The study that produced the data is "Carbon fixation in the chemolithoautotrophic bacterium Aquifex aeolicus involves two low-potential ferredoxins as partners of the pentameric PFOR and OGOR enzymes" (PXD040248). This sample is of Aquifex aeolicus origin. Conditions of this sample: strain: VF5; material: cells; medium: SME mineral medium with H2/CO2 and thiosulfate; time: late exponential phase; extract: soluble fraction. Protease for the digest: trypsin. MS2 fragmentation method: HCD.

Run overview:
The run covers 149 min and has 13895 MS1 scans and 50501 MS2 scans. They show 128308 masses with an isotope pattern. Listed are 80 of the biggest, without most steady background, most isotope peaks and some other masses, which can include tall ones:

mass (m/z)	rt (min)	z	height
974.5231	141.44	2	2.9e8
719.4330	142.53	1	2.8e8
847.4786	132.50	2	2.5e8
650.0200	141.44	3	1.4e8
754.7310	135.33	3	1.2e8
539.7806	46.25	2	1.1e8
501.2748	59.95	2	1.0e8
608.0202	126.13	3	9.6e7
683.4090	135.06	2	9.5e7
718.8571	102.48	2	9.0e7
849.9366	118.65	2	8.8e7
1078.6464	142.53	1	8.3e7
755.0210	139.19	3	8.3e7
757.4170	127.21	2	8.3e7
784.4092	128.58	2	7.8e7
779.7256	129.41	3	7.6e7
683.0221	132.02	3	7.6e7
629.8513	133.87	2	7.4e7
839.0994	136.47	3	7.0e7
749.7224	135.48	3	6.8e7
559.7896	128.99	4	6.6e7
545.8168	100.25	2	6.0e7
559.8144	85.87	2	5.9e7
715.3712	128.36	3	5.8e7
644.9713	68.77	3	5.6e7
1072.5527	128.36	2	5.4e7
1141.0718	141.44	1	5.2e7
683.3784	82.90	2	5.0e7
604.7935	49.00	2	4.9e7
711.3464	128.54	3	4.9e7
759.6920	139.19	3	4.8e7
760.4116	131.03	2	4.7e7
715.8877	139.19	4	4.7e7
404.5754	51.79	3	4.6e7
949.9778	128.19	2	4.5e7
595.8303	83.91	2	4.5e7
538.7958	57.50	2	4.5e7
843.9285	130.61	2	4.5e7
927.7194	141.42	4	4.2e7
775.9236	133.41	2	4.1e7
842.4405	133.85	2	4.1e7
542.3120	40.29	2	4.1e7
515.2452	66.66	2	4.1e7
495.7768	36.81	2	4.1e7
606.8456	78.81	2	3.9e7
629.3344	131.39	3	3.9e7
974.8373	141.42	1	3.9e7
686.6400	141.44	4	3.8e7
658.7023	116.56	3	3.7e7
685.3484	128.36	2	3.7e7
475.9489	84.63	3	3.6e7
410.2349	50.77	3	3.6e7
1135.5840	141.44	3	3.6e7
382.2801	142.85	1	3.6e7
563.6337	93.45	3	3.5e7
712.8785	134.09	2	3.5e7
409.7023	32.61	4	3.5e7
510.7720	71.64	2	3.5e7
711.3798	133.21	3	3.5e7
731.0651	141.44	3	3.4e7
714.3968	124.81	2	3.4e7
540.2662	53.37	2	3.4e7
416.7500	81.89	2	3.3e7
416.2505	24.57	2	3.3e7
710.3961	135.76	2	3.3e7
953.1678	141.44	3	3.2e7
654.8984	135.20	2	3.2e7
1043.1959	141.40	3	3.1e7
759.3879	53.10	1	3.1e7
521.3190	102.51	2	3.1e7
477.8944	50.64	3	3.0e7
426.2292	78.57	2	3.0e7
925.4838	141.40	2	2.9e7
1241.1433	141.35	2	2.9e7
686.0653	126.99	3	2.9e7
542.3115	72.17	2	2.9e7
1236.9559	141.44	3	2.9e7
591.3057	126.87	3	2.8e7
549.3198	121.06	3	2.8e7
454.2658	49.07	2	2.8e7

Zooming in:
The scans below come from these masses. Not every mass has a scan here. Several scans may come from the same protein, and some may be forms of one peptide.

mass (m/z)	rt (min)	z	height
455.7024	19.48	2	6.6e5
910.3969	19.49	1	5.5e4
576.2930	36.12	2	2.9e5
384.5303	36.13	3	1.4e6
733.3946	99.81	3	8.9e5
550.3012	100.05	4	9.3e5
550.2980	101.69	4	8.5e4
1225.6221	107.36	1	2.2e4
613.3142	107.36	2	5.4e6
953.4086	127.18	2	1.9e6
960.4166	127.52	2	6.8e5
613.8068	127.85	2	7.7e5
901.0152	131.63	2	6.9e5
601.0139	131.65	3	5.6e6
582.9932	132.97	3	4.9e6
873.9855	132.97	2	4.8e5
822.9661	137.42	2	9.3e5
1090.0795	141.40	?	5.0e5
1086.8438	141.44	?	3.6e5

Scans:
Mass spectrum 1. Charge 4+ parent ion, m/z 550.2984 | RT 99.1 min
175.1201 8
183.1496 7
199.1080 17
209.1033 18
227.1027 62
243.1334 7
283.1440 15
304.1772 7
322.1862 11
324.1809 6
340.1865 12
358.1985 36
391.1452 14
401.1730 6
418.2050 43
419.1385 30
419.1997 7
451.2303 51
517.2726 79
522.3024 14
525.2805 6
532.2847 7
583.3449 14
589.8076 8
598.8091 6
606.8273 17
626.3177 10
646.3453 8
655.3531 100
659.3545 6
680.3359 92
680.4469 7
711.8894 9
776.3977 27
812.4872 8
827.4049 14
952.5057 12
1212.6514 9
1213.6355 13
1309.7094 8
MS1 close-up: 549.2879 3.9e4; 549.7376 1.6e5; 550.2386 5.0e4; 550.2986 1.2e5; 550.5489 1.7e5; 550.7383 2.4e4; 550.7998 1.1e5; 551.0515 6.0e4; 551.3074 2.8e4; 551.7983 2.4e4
Ion assignments: 199.11 int. TP, 209.10 b2, 227.10 int. PE, 243.13 y2-H2O, 304.18 b3-H2O, 322.19 b3, 324.18 b6^2, 340.19 y3-H2O, 358.20 y3, 451.23 b4, 532.28 b5-H2O, 583.34 y5, 606.83 y11^2, 626.32 int. PPSTDK, 646.35 y12-H2O^2, 655.35 y12^2, 711.89 y13^2, 776.40 b7, 812.49 y7, 1212.65 y11, 1309.71 y12
Best match: HALEVPELPPSTDKTPKPEL
Confidence: 99%
Protein: Cytochrome c peroxidase (cpx, O66533)

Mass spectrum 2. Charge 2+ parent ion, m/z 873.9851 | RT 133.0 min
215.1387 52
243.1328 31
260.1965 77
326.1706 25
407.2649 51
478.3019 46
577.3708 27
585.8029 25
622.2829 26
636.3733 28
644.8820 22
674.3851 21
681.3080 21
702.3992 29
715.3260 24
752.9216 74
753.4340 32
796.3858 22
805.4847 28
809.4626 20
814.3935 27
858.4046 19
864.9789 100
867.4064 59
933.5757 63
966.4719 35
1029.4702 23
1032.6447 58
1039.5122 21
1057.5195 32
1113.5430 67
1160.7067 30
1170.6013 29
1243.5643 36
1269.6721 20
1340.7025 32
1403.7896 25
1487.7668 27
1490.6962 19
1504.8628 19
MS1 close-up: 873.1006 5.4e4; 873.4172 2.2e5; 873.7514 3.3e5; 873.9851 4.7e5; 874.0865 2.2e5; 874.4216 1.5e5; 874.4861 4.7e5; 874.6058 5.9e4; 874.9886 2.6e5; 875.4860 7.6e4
Ion assignments: 215.14 a2, 243.13 b2, 260.20 y2, 326.17 b3-H2O, 407.26 y3, 478.30 y4, 577.37 y5, 585.80 b10^2, 636.37 y11-NH3^2, 644.88 y11^2, 702.40 y12^2, 715.33 b6, 752.92 y13^2, 796.39 b7-H2O, 805.48 y7, 809.46 y14^2, 814.39 b7, 864.98 precursor-H2O^2, 933.58 y8, 1032.64 y9, 1039.51 b9-H2O, 1057.52 b9, 1160.71 y10, 1170.60 b10, 1269.67 b11, 1340.70 b12, 1403.79 y12, 1487.77 b13
Best match: ELTDQQVKDIVAFLK
Confidence: 99%
Protein: Cytochrome c peroxidase (cpx, O66533)

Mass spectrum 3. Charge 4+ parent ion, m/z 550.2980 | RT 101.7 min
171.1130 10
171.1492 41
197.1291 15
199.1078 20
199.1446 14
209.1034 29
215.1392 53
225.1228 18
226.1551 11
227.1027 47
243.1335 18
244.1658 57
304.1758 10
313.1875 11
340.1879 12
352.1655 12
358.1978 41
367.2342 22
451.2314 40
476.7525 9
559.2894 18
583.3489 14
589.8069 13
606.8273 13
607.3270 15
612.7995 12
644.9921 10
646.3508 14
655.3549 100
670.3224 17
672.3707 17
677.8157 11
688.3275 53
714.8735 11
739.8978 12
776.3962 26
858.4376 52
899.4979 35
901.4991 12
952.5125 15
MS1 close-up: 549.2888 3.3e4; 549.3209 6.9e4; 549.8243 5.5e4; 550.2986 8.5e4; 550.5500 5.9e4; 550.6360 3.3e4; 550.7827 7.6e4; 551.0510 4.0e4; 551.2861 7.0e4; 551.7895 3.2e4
The same precursor as scan 1, but 3 min later. Shared peaks include scan 1's b2, b4, b7, y3, y5, y11^2 and y12^2.
Ion assignments: 209.10 b2, 243.13 y2-H2O, 304.18 b3-H2O, 340.19 y3-H2O, 358.20 y3, 451.23 b4, 583.35 y5, 606.83 y11^2, 607.33 y11^2+i, 646.35 y12-H2O^2, 655.35 y12^2, 776.40 b7
Best match: HALEVPELPPSTDKTPKPEL
Confidence: 90%
Protein: Cytochrome c peroxidase (cpx, O66533)

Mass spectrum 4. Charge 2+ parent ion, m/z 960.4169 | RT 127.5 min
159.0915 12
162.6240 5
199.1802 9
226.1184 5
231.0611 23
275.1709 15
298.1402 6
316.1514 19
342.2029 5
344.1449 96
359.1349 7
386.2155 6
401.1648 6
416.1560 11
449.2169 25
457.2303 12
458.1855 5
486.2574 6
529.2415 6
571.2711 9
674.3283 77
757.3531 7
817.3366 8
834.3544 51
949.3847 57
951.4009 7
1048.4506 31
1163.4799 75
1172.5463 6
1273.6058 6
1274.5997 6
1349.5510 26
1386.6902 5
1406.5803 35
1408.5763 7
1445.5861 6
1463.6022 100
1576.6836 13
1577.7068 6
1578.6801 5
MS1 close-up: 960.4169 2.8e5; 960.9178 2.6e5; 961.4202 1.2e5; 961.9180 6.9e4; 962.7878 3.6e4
Ion assignments: 159.09 W immonium, 226.12 int. PQ, 231.06 b2, 275.17 y3, 316.15 a3, 342.20 int. DLL, 344.14 b3, 359.13 int. GWD, 416.16 int. GGWD, 449.22 y4, 457.23 b4, 571.27 b6, 674.33 y6, 757.35 b7, 817.34 y7-NH3, 834.35 y7, 949.38 y8, 951.40 precursor-H2O^2, 1048.45 y9, 1163.48 y10, 1349.55 y11, 1406.58 y12, 1445.59 y13-H2O, 1463.60 y13, 1576.68 y14
Best match: DDLLGGWDVDC(cam)PQC(pam)GAK
Confidence: 90%
Protein: DNA-directed RNA polymerase subunit beta (rpoB, O67762)

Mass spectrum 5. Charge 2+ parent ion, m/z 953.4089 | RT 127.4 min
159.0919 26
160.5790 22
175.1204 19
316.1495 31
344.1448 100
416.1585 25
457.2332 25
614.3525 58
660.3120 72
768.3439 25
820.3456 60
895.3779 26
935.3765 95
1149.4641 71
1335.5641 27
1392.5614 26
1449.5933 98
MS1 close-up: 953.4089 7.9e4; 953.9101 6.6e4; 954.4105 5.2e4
Compared with scan 4, this peptide measures about 14.02 Da lighter. The peaks in common include scan 4's b3 and b4. Moved by the same mass: scan 4's y6 to 660.31, y7 to 820.35, y8 to 935.38, y10 to 1149.46, y11 to 1335.56.
Ion assignments: 159.09 W immonium, 316.15 a3, 344.14 b3, 416.16 int. GGWD, 457.23 b4, 660.31 y6, 820.35 y7, 935.38 y8, 1149.46 y10, 1335.56 y11, 1392.56 y12, 1449.59 y13
Best match: DDLLGGWDVDC(cam)PQC(cam)GAK
Confidence: 99%
Protein: DNA-directed RNA polymerase subunit beta (rpoB, O67762)

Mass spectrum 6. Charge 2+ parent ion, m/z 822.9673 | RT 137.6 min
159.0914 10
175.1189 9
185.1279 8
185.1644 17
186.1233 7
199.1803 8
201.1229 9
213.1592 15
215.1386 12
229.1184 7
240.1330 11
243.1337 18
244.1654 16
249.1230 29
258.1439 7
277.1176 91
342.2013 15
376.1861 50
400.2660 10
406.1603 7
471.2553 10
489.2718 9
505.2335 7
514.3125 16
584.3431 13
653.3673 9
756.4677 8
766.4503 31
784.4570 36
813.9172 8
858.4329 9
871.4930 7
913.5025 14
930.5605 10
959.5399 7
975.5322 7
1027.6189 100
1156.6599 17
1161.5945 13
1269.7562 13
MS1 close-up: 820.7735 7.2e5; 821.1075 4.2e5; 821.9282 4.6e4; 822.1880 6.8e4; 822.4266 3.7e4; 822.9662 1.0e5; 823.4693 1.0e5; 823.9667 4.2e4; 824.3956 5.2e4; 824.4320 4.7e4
Ion assignments: 185.16 int. VL-CO, 201.12 int. LS, 213.16 int. VL, 215.14 int. LE-CO, 229.12 int. EV, 243.13 int. LE, 244.17 y2, 249.12 a2, 277.12 b2, 342.20 int. EVL, 376.19 b3, 471.26 b4-H2O, 489.27 b4, 514.31 y9^2, 584.34 int. PPYLL, 930.56 y8, 1027.62 y9, 1156.66 y10
Best match: FEVLEPPYLLSIPK
Confidence: 90%
Protein: DNA-directed RNA polymerase subunit beta (rpoB, O67762)

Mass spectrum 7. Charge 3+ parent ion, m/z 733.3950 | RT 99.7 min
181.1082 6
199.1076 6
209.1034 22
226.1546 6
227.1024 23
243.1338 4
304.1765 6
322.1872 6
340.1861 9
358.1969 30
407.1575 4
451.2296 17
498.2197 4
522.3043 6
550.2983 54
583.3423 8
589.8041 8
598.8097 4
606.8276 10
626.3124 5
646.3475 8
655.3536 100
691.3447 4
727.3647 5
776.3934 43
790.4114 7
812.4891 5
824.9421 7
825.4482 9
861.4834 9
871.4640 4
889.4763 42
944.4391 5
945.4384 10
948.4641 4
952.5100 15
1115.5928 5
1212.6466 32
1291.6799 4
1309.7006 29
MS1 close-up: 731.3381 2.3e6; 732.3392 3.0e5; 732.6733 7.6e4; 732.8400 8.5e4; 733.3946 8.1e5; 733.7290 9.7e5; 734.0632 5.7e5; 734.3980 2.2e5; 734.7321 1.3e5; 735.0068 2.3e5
Same neutral mass as scan 3, in a different charge state, but 2 min earlier. The peaks in common include scan 3's b2, b4, b7, y3, y5, y11^2 and y12^2.
Ion assignments: 181.11 a2, 199.11 int. TP, 209.10 b2, 226.15 int. PK, 227.10 int. PE, 243.13 y2-H2O, 304.18 b3-H2O, 322.19 b3, 340.19 y3-H2O, 358.20 y3, 451.23 b4, 498.22 int. PPSTD, 522.30 a5, 550.30 b5, 583.34 y5, 606.83 y11^2, 626.31 int. PPSTDK, 646.35 y12-H2O^2, 655.35 y12^2, 776.39 b7, 812.49 y7, 824.94 y15^2, 825.45 y15^2+i, 861.48 a8, 871.46 b8-H2O, 889.48 b8, 1115.59 y10, 1212.65 y11, 1291.68 y12-H2O, 1309.70 y12
Best match: HALEVPELPPSTDKTPKPEL
Confidence: 99%
Protein: Cytochrome c peroxidase (cpx, O66533)

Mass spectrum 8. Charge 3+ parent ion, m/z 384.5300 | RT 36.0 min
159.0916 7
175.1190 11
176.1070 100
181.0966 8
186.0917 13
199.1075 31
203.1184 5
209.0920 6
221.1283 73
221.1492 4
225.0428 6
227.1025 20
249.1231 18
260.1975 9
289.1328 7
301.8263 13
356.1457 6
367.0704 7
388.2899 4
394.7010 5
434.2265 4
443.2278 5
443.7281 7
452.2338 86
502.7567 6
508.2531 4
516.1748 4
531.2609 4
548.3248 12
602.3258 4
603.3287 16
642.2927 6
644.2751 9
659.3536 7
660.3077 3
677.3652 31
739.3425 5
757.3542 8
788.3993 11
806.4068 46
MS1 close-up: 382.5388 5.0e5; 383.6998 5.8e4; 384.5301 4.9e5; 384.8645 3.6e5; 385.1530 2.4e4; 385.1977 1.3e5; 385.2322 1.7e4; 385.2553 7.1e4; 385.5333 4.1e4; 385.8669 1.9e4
Ion assignments: 181.10 int. TP-H2O, 199.11 int. TP, 209.09 int. PE-H2O, 221.13 a2, 227.10 int. PE, 249.12 b2, 260.20 y2, 289.13 int. C(cam)K, 301.83 y7^3, 356.15 int. PEE, 388.29 y3, 394.70 y6-H2O^2, 443.23 y7-H2O^2, 452.23 y7^2, 502.76 y8^2, 516.17 int. PEEC(cam), 531.26 int. EC(cam)KL, 548.32 y4, 644.28 int. PEEC(cam)K, 659.35 y5-H2O, 677.37 y5, 757.35 int. PEEC(cam)KL, 788.40 y6-H2O, 806.41 y6
Best match: FTPEEC(cam)KLK
Confidence: 99%
Protein: DNA-directed RNA polymerase subunit beta (rpoB, O67762)

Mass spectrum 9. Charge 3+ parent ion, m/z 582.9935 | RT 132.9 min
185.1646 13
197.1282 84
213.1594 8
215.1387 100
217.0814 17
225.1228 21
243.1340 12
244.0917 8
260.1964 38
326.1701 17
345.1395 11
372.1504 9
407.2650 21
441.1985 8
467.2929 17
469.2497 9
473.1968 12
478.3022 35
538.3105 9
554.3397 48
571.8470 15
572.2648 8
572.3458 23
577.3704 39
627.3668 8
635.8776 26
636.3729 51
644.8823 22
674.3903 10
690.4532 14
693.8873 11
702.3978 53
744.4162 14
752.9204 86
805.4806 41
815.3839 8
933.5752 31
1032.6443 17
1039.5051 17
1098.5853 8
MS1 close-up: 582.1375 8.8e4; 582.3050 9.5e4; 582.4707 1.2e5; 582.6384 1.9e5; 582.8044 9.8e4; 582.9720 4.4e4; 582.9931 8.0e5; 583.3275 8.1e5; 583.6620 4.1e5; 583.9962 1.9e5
Same neutral mass as scan 2, in a different charge state and at about the same time. The peaks in common include that scan's y4, y5, y7, y8, y9, y11^2, y12^2 and y13^2.
Ion assignments: 185.16 int. IV-CO, 213.16 int. IV, 215.14 a2, 217.08 int. TD, 225.12 b2-H2O, 243.13 b2, 244.09 int. DQ, 260.20 y2, 326.17 b3-H2O, 345.14 int. TDQ, 372.15 int. DQQ, 407.27 y3, 441.20 b4-H2O, 467.29 y8^2, 473.20 int. TDQQ, 478.30 y4, 571.85 y10-H2O^2, 572.35 y10-NH3^2, 577.37 y5, 635.88 y11-H2O^2, 636.37 y11-NH3^2, 644.88 y11^2, 690.45 y6, 693.89 y12-NH3^2, 702.40 y12^2, 752.92 y13^2, 805.48 y7, 933.58 y8, 1032.64 y9, 1039.51 b9-H2O
Best match: ELTDQQVKDIVAFLK
Confidence: 99%
Protein: Cytochrome c peroxidase (cpx, O66533)

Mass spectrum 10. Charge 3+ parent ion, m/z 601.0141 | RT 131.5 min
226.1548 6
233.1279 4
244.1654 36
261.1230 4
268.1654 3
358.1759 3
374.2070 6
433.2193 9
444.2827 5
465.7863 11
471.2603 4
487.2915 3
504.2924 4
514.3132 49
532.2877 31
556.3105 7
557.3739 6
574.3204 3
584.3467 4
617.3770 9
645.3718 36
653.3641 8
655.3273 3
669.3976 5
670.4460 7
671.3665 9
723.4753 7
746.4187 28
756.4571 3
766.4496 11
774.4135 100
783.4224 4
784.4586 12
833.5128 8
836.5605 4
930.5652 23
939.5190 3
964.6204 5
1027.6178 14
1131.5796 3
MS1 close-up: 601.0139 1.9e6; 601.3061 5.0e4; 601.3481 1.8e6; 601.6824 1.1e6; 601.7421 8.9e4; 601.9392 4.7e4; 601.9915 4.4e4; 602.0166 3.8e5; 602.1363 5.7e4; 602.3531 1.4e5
Against scan 6, the neutral mass is about 156.10 Da heavier. Shared peaks include that scan's y2, y8, y9 and y9^2. Shifted by that mass: scan 6's b2 to 433.22 (b3 here), b3 to 532.29 (b4 here), b4 to 645.37 (b5 here).
Ion assignments: 226.15 y2-H2O, 233.13 int. PY-CO, 244.17 y2, 261.12 int. PY, 358.18 int. PPY, 374.21 int. PYL, 433.22 b3, 444.28 y4, 465.79 y8^2, 471.26 int. PPYL, 487.29 int. PYLL, 504.29 a4, 514.31 y9^2, 532.29 b4, 574.32 int. PYLLS, 584.35 int. PPYLL, 617.38 a5, 645.37 b5, 670.45 y6, 746.42 a6, 774.41 b6, 833.51 y7, 930.57 y8, 1027.62 y9, 1131.58 b9
Best match: RFEVLEPPYLLSIPK
Confidence: 99%
Protein: DNA-directed RNA polymerase subunit beta (rpoB, O67762)

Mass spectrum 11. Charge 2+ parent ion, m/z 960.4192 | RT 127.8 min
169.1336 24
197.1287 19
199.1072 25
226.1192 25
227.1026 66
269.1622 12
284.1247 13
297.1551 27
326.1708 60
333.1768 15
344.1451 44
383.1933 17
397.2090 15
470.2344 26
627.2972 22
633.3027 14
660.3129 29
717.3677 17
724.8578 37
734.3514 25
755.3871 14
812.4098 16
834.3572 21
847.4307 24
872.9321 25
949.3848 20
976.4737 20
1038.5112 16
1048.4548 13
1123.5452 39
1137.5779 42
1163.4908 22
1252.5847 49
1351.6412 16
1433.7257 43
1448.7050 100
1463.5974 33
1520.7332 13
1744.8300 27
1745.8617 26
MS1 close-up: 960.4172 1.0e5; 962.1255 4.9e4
Ion assignments: 344.15 b3, 660.31 y6, 834.36 y7, 949.38 y8, 1048.45 y9, 1163.49 y10, 1463.60 y13
Best match: DDLLGGWDVDC(pam)PQC(cam)GAK
Confidence: 40%
Protein: DNA-directed RNA polymerase subunit beta (rpoB, O67762), if the peptide is right

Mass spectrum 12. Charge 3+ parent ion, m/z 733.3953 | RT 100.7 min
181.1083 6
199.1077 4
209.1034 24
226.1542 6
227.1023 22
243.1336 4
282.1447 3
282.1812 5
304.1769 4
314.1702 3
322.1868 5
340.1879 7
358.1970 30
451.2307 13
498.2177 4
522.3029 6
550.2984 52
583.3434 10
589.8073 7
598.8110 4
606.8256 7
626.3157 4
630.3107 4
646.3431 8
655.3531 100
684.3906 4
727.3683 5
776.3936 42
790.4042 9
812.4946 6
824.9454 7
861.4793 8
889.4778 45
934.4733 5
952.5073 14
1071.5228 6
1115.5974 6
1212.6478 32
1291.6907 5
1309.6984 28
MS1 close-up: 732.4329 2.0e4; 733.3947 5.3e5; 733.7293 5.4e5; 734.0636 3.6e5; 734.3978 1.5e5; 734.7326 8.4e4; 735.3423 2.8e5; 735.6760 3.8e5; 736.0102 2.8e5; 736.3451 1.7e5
Same neutral mass as scan 1, at another charge, but 2 min later. Shared peaks include scan 1's b7, y3, y5, y7, y11, y11^2, y12 and y12^2.
Ion assignments: 181.11 a2, 199.11 int. TP, 209.10 b2, 226.15 int. PK, 227.10 int. PE, 243.13 y2-H2O, 282.14 int. PPS, 304.18 b3-H2O, 314.17 int. ALE, 322.19 b3, 340.19 y3-H2O, 358.20 y3, 451.23 b4, 498.22 int. PPSTD, 522.30 a5, 550.30 b5, 583.34 y5, 606.83 y11^2, 626.32 int. PPSTDK, 630.31 int. PSTDKT, 646.34 y12-H2O^2, 655.35 y12^2, 684.39 y6, 776.39 b7, 812.49 y7, 824.95 y15^2, 861.48 a8, 889.48 b8, 1115.60 y10, 1212.65 y11, 1291.69 y12-H2O, 1309.70 y12
Best match: HALEVPELPPSTDKTPKPEL
Confidence: 99%
Protein: Cytochrome c peroxidase (cpx, O66533)

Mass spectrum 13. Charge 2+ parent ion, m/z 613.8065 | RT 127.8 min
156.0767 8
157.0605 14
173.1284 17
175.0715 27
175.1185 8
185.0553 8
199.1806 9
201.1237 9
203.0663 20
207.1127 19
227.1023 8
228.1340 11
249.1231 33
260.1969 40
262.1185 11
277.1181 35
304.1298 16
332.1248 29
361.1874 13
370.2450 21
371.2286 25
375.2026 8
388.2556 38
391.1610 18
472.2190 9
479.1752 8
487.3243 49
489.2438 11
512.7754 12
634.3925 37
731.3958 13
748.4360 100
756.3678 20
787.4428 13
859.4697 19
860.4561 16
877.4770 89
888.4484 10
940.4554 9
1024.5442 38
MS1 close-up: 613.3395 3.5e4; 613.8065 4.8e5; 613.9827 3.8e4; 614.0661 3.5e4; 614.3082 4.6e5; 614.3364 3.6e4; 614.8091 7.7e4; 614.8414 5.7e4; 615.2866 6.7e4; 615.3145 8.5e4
Ion assignments: 175.07 a2, 185.06 b2-H2O, 203.07 b2, 228.13 int. VQ, 249.12 int. FE-CO, 260.20 y2, 262.12 int. NF, 277.12 int. FE, 332.12 b3-H2O, 361.19 int. NFV, 370.25 y3-H2O, 371.23 y3-NH3, 375.20 int. FVQ, 388.26 y3, 391.16 int. FEN, 479.18 b4, 487.32 y4, 489.24 int. NFVQ, 512.78 y8^2, 634.39 y5, 748.44 y6, 859.47 y7-H2O, 860.46 y7-NH3, 877.48 y7, 1024.54 y8
Best match: N(deam)SFENFVQLK
Confidence: 98%
Protein: DNA-directed RNA polymerase subunit beta (rpoB, O67762)

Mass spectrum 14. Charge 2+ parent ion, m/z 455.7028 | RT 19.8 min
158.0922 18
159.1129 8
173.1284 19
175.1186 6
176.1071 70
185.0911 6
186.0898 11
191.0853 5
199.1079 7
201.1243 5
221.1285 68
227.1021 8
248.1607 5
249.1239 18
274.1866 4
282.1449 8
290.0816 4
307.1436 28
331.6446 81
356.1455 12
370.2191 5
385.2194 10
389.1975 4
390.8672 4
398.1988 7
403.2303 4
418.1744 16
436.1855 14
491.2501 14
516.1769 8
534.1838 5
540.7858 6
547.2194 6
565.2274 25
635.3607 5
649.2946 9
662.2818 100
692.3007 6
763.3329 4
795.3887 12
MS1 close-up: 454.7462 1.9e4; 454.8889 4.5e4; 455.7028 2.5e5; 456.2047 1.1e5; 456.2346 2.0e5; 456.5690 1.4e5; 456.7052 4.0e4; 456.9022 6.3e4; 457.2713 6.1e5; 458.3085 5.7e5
Compared with scan 8, this peptide measures about 241.18 Da lighter. Shared peaks include scan 8's b2. Shifted by that mass, divided by the ion's charge: scan 8's y4 to 307.14 (y2 here), y5 to 436.19 (y3 here), y6 to 565.23 (y4 here), y7^2 to 331.64 (y5^2 here).
Ion assignments: 199.11 int. TP, 221.13 a2, 227.10 int. PE, 249.12 b2, 290.08 int. EC(cam), 307.14 y2, 331.64 y5^2, 356.15 int. PEE, 418.17 y3-H2O, 436.19 y3, 516.18 int. PEEC(cam), 547.22 y4-H2O, 565.23 y4, 662.28 y5, 763.33 y6
Best match: FTPEEC(cam)K
Confidence: 99%
Protein: DNA-directed RNA polymerase subunit beta (rpoB, O67762)

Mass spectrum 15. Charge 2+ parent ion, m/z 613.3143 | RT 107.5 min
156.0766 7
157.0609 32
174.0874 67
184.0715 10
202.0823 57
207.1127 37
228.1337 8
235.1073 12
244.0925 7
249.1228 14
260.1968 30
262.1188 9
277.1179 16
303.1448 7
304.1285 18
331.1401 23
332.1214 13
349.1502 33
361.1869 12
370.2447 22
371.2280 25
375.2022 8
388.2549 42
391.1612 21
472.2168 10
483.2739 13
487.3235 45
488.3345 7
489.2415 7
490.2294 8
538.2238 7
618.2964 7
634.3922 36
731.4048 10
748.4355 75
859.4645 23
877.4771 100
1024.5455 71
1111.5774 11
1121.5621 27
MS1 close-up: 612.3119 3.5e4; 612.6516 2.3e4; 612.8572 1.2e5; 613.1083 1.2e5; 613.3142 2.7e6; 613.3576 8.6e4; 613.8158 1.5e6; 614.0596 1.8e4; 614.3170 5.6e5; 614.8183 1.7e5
Relative to scan 13, the neutral mass is about 0.98 Da lighter. Recurring here: that scan's y2, y3, y4, y5, y6, y7 and y8. Moved by the same mass: scan 13's b2 to 202.08.
Ion assignments: 174.09 a2, 184.07 b2-H2O, 202.08 b2, 207.11 int. SF-CO, 228.13 int. VQ, 235.11 int. SF, 244.09 int. EN, 249.12 int. FE-CO, 260.20 y2, 262.12 int. NF, 277.12 int. FE, 331.14 b3-H2O, 332.12 b3-NH3, 349.15 b3, 361.19 int. NFV, 370.24 y3-H2O, 371.23 y3-NH3, 375.20 int. FVQ, 388.25 y3, 391.16 int. FEN, 487.32 y4, 489.24 int. NFVQ, 490.23 int. ENFV, 634.39 y5, 731.40 y6-NH3, 748.44 y6, 859.46 y7-H2O, 877.48 y7, 1024.55 y8, 1111.58 y9
Best match: NSFENFVQLK
Confidence: 99%
Protein: DNA-directed RNA polymerase subunit beta (rpoB, O67762)

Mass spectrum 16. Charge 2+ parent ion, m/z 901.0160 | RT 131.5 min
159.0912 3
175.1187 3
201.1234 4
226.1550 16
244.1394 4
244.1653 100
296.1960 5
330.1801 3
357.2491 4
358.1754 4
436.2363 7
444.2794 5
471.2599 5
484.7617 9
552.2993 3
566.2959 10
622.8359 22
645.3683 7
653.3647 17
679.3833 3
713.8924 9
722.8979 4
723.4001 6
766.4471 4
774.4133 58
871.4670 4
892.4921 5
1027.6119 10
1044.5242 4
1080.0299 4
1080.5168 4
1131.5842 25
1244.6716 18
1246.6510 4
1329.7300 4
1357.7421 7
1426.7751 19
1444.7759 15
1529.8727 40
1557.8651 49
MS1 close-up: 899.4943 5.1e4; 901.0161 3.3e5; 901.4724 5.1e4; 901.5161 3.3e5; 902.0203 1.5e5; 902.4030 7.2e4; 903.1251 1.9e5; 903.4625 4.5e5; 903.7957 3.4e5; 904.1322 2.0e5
The same neutral mass as scan 10, at another charge and at about the same time. Recurring here: that scan's b5, b6, b9, y2, y4 and y9.
Ion assignments: 201.12 int. LS, 226.16 y2-H2O, 244.17 y2, 357.25 y3, 358.18 int. PPY, 436.24 b7^2, 444.28 y4, 471.26 int. PPYL, 484.76 b8^2, 566.30 b9^2, 622.84 b10^2, 645.37 b5, 679.38 b11^2, 713.89 b12-H2O^2, 722.90 b12^2, 723.40 b12^2+i, 774.41 b6, 871.47 b7, 892.49 precursor-NH3^2, 1027.61 y9, 1131.58 b9, 1244.67 b10, 1357.74 b11, 1426.78 b12-H2O, 1444.78 b12, 1529.87 a13, 1557.87 b13
Best match: RFEVLEPPYLLSIPK
Confidence: 99%
Protein: DNA-directed RNA polymerase subunit beta (rpoB, O67762)

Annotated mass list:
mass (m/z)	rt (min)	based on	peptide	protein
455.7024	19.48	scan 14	FTPEEC(cam)K	rpoB
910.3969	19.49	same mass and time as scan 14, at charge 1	FTPEEC(cam)K	rpoB
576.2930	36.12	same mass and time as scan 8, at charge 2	FTPEEC(cam)KLK	rpoB
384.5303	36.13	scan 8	FTPEEC(cam)KLK	rpoB
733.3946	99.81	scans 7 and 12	HALEVPELPPSTDKTPKPEL	cpx
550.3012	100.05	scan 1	HALEVPELPPSTDKTPKPEL	cpx
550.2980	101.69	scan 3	HALEVPELPPSTDKTPKPEL	cpx
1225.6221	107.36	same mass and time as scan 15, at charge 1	NSFENFVQLK	rpoB
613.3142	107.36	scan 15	NSFENFVQLK	rpoB
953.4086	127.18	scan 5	DDLLGGWDVDC(cam)PQC(cam)GAK	rpoB
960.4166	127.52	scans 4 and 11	DDLLGGWDVDC(cam)PQC(pam)GAK	rpoB
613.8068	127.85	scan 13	N(deam)SFENFVQLK	rpoB
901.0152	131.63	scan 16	RFEVLEPPYLLSIPK	rpoB
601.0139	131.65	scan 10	RFEVLEPPYLLSIPK	rpoB
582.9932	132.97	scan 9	ELTDQQVKDIVAFLK	cpx
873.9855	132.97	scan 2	ELTDQQVKDIVAFLK	cpx
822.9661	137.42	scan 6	FEVLEPPYLLSIPK	rpoB
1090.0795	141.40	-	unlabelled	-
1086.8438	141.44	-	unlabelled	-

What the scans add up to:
- Scans 1, 2, 3, 7, 9 and 12: 2 peptides of Cytochrome c peroxidase (cpx, O66533). These scans cover residues 313-327 and 336-355 of its 355 residues.
- Scans 4, 5, 6, 8, 10, 13, 14, 15 and 16: 6 peptides of DNA-directed RNA polymerase subunit beta (rpoB, O67762). These scans cover residues 14-38, 89-105 and 112-120 of its 1468 residues. Scan 11 may belong here too.